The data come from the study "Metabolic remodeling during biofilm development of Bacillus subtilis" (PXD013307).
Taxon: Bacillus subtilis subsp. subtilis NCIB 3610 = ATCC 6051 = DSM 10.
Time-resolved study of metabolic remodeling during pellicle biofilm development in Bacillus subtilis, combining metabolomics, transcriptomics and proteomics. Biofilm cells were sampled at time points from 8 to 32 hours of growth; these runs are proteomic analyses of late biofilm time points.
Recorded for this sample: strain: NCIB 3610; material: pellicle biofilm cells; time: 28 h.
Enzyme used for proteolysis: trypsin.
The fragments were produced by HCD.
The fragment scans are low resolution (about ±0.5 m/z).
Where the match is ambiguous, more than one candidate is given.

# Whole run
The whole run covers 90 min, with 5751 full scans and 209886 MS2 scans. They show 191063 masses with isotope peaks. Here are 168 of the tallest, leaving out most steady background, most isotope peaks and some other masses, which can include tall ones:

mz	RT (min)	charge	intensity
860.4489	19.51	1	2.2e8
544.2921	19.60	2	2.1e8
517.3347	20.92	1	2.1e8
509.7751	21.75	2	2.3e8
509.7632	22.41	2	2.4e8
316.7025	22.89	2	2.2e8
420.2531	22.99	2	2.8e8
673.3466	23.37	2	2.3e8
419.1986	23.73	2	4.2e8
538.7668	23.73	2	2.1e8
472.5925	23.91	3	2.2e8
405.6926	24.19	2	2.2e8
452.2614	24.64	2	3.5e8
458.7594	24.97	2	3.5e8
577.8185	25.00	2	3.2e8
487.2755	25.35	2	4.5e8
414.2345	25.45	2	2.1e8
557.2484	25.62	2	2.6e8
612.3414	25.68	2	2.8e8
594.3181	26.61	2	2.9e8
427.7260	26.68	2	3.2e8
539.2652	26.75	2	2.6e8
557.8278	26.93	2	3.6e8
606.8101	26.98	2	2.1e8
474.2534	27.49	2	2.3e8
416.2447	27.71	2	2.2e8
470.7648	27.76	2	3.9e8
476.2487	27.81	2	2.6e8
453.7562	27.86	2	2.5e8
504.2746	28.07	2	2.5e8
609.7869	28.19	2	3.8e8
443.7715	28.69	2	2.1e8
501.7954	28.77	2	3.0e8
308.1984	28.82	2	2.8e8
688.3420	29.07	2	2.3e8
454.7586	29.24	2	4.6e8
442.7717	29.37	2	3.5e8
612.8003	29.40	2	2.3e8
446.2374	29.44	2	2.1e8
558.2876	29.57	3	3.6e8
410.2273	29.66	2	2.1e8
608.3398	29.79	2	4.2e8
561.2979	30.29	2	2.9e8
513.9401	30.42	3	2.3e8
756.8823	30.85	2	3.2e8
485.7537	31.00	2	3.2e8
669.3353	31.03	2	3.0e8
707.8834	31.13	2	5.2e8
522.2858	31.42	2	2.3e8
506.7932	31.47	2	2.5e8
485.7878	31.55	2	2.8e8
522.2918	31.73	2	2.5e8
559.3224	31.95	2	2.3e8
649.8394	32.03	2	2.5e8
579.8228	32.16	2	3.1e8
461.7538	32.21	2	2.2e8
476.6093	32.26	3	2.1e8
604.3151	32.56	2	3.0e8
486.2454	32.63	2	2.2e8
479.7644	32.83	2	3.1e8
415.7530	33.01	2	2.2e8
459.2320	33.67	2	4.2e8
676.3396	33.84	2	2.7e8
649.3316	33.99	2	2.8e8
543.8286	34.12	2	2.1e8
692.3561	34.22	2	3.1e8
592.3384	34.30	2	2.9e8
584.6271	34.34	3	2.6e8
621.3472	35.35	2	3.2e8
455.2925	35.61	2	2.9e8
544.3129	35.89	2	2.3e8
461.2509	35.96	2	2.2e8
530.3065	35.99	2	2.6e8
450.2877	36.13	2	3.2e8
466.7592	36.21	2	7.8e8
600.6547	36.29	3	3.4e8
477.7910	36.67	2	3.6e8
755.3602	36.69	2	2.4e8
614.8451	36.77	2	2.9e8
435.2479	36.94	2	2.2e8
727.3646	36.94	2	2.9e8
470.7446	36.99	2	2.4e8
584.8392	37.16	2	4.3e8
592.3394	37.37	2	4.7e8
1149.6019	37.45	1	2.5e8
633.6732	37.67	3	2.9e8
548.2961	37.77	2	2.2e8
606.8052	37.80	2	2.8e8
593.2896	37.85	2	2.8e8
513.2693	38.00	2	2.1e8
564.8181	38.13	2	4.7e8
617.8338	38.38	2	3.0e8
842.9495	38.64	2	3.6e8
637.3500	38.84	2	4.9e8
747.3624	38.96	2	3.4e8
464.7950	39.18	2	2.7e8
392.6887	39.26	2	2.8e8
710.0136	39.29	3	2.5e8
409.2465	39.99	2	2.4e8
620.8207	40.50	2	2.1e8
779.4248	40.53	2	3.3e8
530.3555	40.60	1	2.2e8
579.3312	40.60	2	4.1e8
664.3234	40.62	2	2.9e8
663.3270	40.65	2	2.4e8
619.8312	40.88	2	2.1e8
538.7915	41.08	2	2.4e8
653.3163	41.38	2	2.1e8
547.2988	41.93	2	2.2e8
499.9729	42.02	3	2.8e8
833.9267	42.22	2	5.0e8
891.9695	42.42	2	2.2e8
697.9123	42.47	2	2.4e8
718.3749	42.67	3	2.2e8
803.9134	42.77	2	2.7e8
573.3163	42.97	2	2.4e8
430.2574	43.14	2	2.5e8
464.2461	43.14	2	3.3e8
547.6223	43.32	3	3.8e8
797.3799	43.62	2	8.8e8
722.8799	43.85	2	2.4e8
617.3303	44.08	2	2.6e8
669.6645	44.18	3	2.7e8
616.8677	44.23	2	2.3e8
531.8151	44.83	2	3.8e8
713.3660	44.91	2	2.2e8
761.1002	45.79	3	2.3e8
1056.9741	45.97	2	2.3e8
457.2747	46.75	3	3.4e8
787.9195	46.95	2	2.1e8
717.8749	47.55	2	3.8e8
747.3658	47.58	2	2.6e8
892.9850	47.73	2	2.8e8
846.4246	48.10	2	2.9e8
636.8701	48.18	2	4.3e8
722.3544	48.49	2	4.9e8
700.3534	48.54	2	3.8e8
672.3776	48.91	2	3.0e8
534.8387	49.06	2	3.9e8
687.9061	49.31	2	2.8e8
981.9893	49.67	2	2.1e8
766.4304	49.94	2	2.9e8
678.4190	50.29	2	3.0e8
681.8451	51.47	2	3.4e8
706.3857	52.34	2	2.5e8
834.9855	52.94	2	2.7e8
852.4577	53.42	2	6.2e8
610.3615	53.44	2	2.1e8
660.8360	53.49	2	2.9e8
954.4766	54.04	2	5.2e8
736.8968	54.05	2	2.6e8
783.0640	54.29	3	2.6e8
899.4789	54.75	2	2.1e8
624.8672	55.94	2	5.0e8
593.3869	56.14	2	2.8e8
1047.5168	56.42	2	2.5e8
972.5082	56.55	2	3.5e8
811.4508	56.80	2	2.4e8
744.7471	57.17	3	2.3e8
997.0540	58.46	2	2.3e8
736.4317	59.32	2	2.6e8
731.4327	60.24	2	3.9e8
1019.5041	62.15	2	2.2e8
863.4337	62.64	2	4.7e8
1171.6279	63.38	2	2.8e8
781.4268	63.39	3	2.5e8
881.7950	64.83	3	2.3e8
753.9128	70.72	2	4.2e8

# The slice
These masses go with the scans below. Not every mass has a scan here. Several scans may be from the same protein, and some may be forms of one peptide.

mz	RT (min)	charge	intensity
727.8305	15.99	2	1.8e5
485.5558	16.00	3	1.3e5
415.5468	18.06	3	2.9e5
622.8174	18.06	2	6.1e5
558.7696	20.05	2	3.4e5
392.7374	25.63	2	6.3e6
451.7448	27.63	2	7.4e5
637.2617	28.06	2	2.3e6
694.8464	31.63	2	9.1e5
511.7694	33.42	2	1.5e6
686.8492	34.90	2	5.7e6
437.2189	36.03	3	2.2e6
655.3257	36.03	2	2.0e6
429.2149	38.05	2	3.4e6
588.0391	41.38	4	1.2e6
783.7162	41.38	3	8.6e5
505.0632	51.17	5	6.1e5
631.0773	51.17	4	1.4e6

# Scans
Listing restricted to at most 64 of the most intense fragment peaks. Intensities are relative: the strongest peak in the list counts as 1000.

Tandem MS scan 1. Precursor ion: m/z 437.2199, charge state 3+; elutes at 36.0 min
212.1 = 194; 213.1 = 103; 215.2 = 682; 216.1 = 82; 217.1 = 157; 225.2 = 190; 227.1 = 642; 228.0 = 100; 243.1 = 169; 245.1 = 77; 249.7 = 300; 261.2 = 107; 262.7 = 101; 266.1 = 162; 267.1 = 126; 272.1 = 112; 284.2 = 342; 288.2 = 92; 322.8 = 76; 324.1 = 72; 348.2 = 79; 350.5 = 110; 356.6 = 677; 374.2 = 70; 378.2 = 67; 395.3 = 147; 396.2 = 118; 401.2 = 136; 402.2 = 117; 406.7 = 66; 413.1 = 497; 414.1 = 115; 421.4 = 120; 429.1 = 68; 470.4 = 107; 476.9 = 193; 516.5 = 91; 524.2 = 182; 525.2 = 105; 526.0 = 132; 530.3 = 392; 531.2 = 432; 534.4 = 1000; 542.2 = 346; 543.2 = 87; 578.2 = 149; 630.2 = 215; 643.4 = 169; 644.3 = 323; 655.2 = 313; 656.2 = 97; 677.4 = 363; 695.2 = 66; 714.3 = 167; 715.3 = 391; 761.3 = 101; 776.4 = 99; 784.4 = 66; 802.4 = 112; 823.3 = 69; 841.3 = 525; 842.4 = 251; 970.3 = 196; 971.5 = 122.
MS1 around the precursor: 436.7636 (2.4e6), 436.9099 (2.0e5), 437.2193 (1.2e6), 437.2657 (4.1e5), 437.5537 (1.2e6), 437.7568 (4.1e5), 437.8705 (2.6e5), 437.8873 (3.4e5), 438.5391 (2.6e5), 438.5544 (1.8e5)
Annotation: a(2) (215.2); b(2) (243.1); y(2)-H2O (266.1); y(2) (284.2); y(7)+++ (324.1); y(8)+++ (356.6); y(3) (413.1); y(3) iso1 (414.1); y(6)++ (421.4); y(4)-H2O (524.2); y(8)++ (534.4); y(4) (542.2); y(4) iso1 (543.2); b(5) or y(5) (655.2); y(6)-H2O (823.3); y(6) (841.3); y(6) iso1 (842.4); y(7) (970.3); y(7) iso1 (971.5)
Rank 1: ELPEWIEEHK, high

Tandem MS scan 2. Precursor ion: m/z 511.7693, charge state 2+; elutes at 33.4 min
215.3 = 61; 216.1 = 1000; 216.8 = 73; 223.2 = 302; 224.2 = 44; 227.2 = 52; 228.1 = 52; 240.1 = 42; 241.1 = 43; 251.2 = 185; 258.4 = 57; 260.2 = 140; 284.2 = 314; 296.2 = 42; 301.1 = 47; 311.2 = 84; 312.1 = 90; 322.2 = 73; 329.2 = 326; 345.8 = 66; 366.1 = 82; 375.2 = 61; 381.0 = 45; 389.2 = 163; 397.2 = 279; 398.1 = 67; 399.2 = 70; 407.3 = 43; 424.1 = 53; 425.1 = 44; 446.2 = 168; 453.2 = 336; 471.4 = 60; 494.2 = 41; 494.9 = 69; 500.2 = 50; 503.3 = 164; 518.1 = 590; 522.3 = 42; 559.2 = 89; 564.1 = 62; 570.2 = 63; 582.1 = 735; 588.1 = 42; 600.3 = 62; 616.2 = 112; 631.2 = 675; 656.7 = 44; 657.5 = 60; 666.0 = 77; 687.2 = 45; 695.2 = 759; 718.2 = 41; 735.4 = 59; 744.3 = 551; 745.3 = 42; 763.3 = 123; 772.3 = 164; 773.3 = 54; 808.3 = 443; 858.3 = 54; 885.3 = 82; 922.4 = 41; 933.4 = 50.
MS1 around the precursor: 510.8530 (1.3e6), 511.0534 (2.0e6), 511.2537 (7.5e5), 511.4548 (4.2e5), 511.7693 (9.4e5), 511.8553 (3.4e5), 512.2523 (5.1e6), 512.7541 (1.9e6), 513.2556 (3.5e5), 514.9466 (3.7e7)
Annotation: a(2) (223.2); b(2) (251.2); y(2) (260.2); y(3)-H2O (389.2); y(3) (407.3); b(4) (453.2); y(4) (570.2); b(5) (616.2); b(6) (763.3); y(6) (772.3); y(6) iso1 (773.3); b(7)-H2O (858.3); y(7) (885.3)
Rank 1: HISDYFLK, fairly high

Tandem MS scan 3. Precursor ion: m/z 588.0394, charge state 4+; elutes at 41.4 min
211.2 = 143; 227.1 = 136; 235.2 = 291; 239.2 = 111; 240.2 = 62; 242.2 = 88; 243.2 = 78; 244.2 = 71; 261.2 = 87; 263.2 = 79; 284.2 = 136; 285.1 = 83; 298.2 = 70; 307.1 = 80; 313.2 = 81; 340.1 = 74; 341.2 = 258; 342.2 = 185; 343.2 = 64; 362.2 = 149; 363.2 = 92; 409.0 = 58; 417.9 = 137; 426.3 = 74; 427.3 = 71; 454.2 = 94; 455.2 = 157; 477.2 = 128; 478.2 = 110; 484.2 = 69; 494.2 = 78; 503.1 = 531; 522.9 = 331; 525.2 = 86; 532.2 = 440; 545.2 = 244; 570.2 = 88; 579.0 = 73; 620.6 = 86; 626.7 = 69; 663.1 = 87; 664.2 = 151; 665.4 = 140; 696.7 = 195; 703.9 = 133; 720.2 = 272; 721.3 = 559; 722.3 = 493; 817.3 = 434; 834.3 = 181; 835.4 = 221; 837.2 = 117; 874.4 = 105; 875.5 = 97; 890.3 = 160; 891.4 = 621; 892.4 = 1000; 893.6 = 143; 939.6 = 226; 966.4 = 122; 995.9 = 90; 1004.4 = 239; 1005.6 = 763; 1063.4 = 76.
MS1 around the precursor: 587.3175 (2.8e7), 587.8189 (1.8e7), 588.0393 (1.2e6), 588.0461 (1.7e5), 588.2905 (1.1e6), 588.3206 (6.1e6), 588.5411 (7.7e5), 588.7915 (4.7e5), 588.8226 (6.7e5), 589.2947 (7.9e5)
Annotation: a(2) (235.2); b(2) (263.2); y(2) (307.1); y(3) (454.2); b(4)-H2O (455.2); y(4) (525.2); y(13)+++ (545.2); y(16)+++ (664.2); y(11)++ (703.9); y(13)++ (817.3); y(14)++ (874.4); y(16)++ (995.9)
Rank 1: YVPIEDPEAFREQHLAFC[+57.0215]K, high

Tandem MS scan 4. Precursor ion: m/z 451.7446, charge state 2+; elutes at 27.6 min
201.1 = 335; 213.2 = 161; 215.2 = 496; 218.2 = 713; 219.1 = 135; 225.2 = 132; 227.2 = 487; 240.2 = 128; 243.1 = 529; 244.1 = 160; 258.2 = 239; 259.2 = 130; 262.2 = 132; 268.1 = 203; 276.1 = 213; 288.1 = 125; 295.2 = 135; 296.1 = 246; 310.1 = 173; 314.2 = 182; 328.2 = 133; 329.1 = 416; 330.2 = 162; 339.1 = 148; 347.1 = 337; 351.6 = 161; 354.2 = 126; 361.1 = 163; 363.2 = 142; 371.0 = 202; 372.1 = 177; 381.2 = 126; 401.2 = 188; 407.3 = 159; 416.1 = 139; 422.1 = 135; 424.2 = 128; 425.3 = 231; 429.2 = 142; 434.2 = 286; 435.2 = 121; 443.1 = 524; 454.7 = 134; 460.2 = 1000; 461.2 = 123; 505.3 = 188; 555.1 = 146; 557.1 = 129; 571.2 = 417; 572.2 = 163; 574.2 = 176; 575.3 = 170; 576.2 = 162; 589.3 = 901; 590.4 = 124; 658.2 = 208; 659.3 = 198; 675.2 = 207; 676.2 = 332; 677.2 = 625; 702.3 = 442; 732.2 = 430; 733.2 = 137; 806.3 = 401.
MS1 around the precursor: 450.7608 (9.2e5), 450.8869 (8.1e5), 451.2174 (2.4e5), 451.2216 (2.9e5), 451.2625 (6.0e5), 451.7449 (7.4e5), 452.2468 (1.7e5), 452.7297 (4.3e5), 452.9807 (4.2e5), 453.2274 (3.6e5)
Annotation: b(2) (201.1); y(2) (218.2); y(5)++ (295.2); b(3)-H2O (296.1); b(3) (314.2); y(3) (347.1); y(4) (460.2); y(4) iso1 (461.2); y(5) (589.3); y(5) iso1 (590.4); y(6) (702.3)
Rank 1: EALELEAK, medium

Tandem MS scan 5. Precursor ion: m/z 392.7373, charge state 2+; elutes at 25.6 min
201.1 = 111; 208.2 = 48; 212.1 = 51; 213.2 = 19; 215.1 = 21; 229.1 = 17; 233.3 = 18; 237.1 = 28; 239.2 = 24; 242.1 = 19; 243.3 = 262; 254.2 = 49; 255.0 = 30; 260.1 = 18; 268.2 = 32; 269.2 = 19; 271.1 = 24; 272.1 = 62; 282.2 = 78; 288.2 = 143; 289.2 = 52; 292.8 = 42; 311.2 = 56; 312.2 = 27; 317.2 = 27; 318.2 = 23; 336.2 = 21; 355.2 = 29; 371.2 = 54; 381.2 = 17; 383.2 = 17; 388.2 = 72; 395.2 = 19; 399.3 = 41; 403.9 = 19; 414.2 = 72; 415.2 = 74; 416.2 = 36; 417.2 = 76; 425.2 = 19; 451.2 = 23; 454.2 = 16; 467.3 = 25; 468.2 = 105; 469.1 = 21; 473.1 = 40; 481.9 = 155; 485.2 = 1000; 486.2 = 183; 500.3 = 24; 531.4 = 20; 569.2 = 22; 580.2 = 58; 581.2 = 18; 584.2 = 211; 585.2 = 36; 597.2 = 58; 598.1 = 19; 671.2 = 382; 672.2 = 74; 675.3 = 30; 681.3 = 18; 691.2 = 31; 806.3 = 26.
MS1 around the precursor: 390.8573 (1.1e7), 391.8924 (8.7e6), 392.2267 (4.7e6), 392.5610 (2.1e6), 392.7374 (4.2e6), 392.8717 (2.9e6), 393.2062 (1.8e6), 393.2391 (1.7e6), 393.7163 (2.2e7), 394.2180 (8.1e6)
Annotation: b(2) (201.1); y(4)++ (243.3); y(2)-H2O (271.1); b(3)-H2O (282.2); y(3)-NH3 (371.2); y(3) (388.2); y(4)-H2O (467.3); y(4)-NH3 (468.2); y(4)-NH3 iso1 (469.1); y(4) (485.2); y(4) iso1 (486.2); y(5) (584.2); y(5) iso1 (585.2); y(6) (671.2); y(6) iso1 (672.2)
Rank 1: ISVPVNR, high

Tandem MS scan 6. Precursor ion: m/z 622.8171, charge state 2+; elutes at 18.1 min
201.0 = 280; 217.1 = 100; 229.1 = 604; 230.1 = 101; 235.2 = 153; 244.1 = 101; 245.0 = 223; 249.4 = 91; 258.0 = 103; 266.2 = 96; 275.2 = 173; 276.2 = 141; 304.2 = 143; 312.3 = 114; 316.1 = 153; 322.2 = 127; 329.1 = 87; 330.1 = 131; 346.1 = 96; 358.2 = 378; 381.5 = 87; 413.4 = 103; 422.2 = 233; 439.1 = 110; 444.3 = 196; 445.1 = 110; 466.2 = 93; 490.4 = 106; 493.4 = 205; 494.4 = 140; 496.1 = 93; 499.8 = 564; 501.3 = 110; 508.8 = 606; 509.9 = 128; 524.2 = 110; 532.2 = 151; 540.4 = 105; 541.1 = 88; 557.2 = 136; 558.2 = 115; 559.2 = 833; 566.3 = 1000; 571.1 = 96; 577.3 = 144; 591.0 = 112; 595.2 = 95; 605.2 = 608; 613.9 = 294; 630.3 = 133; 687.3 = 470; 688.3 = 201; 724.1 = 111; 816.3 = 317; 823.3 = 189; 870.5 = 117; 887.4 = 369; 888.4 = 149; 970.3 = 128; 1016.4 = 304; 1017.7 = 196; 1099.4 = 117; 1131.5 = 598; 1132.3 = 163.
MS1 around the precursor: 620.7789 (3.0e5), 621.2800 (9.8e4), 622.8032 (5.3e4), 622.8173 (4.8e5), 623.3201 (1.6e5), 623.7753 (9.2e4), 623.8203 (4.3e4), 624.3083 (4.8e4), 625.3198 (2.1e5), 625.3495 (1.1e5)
Annotation: a(2) (201.0); b(2) (229.1); y(2) (275.2); a(3) (330.1); b(3) (358.2); y(3) (422.2); y(8)++ (444.3); y(4) (493.4); y(9)-H2O++ (499.8); y(9)++ (508.8); y(10)++ (566.3); precursor-H2O++ (613.9); y(5) (630.3); y(6) (687.3); y(6) iso1 (688.3); y(7) (816.3); b(8) (823.3); y(8) (887.4); y(8) iso1 (888.4); b(9) (970.3); y(9) (1016.4); y(10) (1131.5); y(10) iso1 (1132.3)
Rank 1: IDEAEGHAFKK, high

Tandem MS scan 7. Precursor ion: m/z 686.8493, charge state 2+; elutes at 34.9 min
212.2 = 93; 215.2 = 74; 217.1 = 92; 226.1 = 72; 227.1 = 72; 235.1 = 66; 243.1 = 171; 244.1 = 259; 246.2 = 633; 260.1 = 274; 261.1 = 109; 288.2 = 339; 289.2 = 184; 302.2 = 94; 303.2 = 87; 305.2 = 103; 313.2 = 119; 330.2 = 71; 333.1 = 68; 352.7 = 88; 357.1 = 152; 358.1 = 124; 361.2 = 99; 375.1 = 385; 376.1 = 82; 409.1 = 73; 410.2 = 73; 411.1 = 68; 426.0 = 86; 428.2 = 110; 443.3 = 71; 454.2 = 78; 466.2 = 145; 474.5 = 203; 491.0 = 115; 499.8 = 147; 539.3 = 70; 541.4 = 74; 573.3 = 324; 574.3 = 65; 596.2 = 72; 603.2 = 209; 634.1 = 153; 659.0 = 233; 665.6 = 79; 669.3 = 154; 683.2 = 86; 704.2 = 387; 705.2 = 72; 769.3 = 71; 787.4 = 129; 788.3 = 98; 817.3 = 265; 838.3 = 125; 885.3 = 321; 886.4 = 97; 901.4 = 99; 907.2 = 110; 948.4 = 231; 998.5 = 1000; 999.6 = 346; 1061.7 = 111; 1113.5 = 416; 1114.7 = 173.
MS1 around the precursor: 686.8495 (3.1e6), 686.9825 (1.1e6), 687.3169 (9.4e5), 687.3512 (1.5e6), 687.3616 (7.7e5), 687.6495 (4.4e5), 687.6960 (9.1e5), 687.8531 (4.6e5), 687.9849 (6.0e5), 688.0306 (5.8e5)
Annotation: b(2)-NH3 (243.1); y(2) (246.2); b(2) (260.1); b(3)-H2O (357.1); y(3) (361.2); b(3) (375.1); b(3) iso1 (376.1); b(4)-H2O (454.2); y(9)++ (499.8); y(5) (573.3); y(5) iso1 (574.3); b(6)-H2O or y(6)-NH3 (669.3); y(7)-H2O (769.3); y(7) (787.4); y(8) (901.4); y(9) (998.5); y(9) iso1 (999.6); y(10) (1113.5); y(10) iso1 (1114.7)
Rank 1: MQDPNTIVIDAR, high

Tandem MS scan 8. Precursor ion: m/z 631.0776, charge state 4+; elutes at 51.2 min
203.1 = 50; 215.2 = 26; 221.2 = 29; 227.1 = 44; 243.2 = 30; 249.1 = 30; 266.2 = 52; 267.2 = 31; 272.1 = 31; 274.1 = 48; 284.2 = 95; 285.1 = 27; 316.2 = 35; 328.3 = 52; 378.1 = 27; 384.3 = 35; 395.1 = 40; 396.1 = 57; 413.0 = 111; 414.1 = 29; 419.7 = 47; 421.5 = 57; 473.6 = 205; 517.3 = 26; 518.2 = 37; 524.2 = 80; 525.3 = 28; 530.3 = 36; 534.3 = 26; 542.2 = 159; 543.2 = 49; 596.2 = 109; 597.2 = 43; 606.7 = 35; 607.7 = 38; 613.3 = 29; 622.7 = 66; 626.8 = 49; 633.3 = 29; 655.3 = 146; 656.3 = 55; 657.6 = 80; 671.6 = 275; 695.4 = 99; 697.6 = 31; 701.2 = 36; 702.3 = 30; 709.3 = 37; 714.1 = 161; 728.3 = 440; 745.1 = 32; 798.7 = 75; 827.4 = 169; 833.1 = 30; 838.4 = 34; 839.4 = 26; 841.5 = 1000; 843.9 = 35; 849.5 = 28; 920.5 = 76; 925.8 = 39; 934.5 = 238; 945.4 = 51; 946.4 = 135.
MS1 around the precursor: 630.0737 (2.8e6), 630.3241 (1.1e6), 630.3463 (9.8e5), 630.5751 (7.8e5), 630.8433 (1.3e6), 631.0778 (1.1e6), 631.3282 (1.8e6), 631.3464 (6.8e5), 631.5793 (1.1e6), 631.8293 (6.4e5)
Compared with scan 1, this peptide measures about 1211.64 Da heavier. Recurring here: that scan's y(2), y(3), y(4) and y(6).
Annotation: y(2) (284.2); b(4) (384.3); y(3)-H2O (395.1); y(3) (413.0); y(3) iso1 (414.1); y(4)-H2O (524.2); y(4) (542.2); y(4) iso1 (543.2); b(6) (596.2); b(6) iso1 (597.2); y(5) or y(10)++ (655.3); b(12)++ (671.6); b(7) (709.3); b(13)++ (728.3); b(8) (838.4); y(6) (841.5)
Rank 1: GAVRPDIEAFRELPEWIEEHK, high

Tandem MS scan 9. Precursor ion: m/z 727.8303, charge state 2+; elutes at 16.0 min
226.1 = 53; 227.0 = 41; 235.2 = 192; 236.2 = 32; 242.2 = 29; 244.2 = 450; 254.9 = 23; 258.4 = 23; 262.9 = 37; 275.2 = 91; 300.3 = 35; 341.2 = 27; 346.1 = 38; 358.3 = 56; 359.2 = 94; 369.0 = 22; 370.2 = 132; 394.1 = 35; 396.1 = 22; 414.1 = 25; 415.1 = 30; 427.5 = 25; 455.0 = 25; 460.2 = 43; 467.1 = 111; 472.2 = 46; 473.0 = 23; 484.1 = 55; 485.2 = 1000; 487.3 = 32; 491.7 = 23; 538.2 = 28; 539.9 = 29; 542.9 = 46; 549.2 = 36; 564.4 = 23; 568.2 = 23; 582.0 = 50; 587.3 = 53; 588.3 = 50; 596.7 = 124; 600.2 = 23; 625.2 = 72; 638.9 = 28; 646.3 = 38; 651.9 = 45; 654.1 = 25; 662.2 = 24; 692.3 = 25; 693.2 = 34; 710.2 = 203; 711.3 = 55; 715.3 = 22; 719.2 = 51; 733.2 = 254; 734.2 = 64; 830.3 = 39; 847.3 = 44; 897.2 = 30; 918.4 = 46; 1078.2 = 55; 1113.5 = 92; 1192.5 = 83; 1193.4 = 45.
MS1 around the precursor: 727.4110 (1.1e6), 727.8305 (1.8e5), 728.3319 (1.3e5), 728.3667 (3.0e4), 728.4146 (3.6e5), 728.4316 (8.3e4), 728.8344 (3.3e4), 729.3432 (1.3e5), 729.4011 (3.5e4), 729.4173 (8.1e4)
Annotation: a(2) (235.2); b(2) (262.9); y(2) (275.2); b(3)-H2O (359.2); y(4) (549.2); y(10)++ (596.7); y(6)-H2O (715.3); y(6) (733.2); y(6) iso1 (734.2); y(7)-NH3 (830.3); y(7) (847.3); y(8) (918.4); y(10) (1192.5); y(10) iso1 (1193.4)
Rank 1: YVNC[+57.0215]ANPSC[+57.0215]NKK, high

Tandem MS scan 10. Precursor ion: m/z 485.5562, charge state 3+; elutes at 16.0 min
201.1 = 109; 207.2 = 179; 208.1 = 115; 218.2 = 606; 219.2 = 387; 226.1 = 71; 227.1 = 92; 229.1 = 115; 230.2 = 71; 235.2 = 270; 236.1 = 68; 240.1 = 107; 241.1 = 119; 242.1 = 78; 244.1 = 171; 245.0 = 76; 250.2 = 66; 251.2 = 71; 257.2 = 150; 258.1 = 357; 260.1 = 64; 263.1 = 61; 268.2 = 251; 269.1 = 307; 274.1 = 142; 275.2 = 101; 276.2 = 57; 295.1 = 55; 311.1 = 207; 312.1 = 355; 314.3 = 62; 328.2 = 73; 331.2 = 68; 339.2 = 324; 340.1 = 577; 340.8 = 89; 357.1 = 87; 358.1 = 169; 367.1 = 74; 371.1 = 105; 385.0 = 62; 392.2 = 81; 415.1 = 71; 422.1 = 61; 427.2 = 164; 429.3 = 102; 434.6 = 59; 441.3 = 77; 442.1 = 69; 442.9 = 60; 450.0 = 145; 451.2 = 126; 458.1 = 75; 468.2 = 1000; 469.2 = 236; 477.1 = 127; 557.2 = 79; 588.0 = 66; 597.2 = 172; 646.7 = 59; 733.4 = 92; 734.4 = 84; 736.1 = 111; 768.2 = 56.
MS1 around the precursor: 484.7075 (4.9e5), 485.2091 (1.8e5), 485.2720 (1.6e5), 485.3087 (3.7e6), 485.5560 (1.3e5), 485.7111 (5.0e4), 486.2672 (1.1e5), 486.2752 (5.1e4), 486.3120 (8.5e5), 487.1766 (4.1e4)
Annotation: a(2) (235.2); y(2)-H2O (257.2); b(2) (263.1); y(10)++ (597.2); y(6) (733.4)
Rank 1: YVNC[+57.0215]ANPSC[+57.0215]NKK, fairly high

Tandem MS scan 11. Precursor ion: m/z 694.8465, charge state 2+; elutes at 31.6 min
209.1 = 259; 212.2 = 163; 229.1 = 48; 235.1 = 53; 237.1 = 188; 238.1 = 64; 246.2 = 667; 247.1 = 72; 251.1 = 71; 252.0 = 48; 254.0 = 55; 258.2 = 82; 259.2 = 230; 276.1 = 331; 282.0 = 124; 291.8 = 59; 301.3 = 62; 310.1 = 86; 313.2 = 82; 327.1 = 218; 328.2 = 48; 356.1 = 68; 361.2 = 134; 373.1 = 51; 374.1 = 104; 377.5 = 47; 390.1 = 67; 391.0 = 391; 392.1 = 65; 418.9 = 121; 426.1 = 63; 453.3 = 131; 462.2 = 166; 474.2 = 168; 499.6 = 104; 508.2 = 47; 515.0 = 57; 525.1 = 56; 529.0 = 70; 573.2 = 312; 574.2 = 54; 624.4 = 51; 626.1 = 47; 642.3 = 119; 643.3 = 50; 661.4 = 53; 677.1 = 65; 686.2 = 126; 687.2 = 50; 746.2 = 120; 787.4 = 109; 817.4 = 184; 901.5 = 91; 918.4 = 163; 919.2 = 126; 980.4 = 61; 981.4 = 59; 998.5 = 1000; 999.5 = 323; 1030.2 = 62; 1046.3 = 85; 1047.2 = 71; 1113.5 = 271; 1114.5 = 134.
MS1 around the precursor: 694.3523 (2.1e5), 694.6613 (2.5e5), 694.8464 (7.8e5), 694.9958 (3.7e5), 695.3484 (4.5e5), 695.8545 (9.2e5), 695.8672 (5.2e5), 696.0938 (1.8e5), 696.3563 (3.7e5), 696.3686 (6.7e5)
Relative to scan 7, the neutral mass is about 15.99 Da heavier. The peaks in common include that scan's y(2), y(3), y(5), y(7), y(8), y(9) and y(10). Shifted by that mass: scan 7's b(2) to 276.1, b(3) to 391.0.
Annotation: y(2)-NH3 (229.1); y(2) (246.2); b(2)-H2O (258.2); b(2)-NH3 (259.2); b(2) (276.1); y(3) (361.2); b(3)-H2O (373.1); b(3)-NH3 (374.1); b(3) (391.0); b(3) iso1 (392.1); y(4) (474.2); y(5) (573.2); y(7) (787.4); y(8) (901.5); y(9)-H2O (980.4); y(9) (998.5); y(9) iso1 (999.5); y(10) (1113.5); y(10) iso1 (1114.5)
Rank 1: M[+15.9949]QDPNTIVIDAR, high

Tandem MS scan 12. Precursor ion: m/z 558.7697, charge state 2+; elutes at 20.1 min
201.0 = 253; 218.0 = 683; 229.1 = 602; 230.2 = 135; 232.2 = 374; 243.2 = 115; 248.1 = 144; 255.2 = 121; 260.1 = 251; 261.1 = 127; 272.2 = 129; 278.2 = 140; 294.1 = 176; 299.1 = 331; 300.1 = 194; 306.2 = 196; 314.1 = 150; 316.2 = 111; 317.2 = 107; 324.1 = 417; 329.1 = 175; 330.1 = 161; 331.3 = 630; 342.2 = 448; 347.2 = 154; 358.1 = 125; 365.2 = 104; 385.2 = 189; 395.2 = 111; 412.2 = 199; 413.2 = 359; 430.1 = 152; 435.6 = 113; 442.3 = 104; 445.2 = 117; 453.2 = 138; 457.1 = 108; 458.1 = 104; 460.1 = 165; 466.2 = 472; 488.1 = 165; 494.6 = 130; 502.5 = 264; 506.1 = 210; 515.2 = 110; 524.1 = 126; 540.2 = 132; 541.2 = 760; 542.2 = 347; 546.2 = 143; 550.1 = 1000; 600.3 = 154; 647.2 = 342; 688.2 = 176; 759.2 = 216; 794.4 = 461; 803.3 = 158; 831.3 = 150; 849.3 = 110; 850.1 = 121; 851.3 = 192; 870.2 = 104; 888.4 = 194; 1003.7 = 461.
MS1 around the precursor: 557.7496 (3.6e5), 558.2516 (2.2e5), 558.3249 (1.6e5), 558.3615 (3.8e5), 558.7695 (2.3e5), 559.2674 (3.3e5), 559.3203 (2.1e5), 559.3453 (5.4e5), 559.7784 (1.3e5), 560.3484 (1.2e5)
Relative to scan 6, this peptide measures about 128.09 Da lighter. Shared peaks include that scan's b(2) and b(3). Shifted by that mass: scan 6's y(3) to 294.1 (y(2) here), y(4) to 365.2 (y(3) here), y(7) to 688.2 (y(6) here), y(8) to 759.2 (y(7) here), y(9) to 888.4 (y(8) here).
Annotation: a(2) (201.0); b(2) (229.1); y(2) (294.1); y(3)-H2O (347.2); b(3) (358.1); y(3) (365.2); y(9)++ or y(4) (502.5); b(5)-H2O (540.2); precursor-H2O++ (550.1); y(6) (688.2); y(7) (759.2); y(8) (888.4); y(9) (1003.7)
Rank 1: IDEAEGHAFK, medium

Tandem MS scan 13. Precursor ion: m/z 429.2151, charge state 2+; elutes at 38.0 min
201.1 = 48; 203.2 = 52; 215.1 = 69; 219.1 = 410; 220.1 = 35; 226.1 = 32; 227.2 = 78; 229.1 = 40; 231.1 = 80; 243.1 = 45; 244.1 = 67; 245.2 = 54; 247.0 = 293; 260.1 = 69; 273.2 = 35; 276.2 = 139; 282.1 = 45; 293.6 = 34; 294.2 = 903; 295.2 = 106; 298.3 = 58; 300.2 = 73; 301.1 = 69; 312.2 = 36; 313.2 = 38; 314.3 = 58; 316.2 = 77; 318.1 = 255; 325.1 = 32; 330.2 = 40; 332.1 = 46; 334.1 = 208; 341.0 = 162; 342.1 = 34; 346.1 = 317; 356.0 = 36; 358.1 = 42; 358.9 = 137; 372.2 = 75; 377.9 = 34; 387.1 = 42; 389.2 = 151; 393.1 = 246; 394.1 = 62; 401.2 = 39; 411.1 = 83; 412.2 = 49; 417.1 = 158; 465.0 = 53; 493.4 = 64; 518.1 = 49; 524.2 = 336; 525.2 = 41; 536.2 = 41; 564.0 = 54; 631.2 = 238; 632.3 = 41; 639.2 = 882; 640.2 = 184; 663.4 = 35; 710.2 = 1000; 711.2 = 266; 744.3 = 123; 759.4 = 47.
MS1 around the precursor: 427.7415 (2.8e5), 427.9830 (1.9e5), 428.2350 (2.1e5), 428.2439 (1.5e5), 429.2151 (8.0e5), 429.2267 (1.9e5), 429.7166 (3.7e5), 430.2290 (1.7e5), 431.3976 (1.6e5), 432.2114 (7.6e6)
Annotation: b(2)-H2O (201.1); b(2) (219.1); y(2)-H2O (276.2); y(2) (294.2); b(3)-H2O (316.2); b(3) (334.1); y(3) (393.1); y(3) iso1 (394.1); b(4) (465.0); y(4) (524.2); y(4) iso1 (525.2); b(5) (564.0); y(5) (639.2); y(5) iso1 (640.2); y(6) (710.2)
Rank 1: FADMVFK, high

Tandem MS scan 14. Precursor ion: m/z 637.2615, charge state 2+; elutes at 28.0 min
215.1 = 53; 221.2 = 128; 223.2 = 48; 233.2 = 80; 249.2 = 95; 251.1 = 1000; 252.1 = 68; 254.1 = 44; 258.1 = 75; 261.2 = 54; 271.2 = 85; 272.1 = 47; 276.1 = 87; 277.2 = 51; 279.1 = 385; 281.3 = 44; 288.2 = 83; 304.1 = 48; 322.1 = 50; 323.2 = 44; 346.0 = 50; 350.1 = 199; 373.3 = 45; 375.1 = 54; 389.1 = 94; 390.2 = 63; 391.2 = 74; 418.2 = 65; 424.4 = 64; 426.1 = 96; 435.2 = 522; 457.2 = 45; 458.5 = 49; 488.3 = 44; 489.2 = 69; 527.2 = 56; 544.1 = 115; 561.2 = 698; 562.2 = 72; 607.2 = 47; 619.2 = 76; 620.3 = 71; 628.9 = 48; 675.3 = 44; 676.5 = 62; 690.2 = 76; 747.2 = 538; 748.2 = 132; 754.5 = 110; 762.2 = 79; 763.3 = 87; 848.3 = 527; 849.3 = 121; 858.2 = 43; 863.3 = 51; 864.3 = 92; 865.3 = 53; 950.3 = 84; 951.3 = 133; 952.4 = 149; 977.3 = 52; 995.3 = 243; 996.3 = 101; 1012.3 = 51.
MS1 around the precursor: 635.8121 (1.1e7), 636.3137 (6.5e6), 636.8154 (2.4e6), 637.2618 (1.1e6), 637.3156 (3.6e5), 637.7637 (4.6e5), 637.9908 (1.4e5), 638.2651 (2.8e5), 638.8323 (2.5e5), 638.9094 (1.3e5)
Annotation: a(2) (251.1); b(2) (279.1); y(2) (304.1); b(3) (426.1); b(4) (527.2); y(4)-NH3 (544.1); y(4) (561.2); y(4) iso1 (562.2); y(5) (690.2); y(6) (747.2); y(6) iso1 (748.2); y(7) (848.3); y(7) iso1 (849.3); y(8)-H2O (977.3); y(8) (995.3); y(8) iso1 (996.3)
Rank 1: DYFTGEPC[+57.0215]ER, high

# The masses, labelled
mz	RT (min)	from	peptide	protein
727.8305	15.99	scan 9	YVNC[+57.0215]ANPSC[+57.0215]NKK	trhO
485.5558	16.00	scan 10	YVNC[+57.0215]ANPSC[+57.0215]NKK	trhO
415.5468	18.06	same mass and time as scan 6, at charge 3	IDEAEGHAFKK	trhO
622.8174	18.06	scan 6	IDEAEGHAFKK	trhO
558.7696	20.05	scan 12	IDEAEGHAFK (uncertain)	trhO, if the peptide is right
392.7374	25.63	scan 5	ISVPVNR	trhO
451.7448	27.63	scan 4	EALELEAK (uncertain)	int, if the peptide is right
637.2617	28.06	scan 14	DYFTGEPC[+57.0215]ER	trhO
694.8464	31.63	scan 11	M[+15.9949]QDPNTIVIDAR	trhO
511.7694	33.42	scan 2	HISDYFLK	int
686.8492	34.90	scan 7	MQDPNTIVIDAR	trhO
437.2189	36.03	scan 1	ELPEWIEEHK	trhO
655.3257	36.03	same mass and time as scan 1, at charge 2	ELPEWIEEHK	trhO
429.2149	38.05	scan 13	FADMVFK	trhO
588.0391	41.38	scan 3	YVPIEDPEAFREQHLAFC[+57.0215]K	trhO
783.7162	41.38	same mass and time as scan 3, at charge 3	YVPIEDPEAFREQHLAFC[+57.0215]K	trhO
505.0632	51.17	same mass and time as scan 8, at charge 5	GAVRPDIEAFRELPEWIEEHK	trhO
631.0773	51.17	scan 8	GAVRPDIEAFRELPEWIEEHK	trhO

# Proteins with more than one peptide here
- Scans 1, 3, 5, 6, 7, 8, 9, 10, 11, 13 and 14: 9 peptides of tRNA uridine(34) hydroxylase (trhO, O31457). These scans cover residues 13-31, 70-87, 124-135, 147-167, 232-238 and 247-268 of its 322 residues. Scan 12 may belong here too.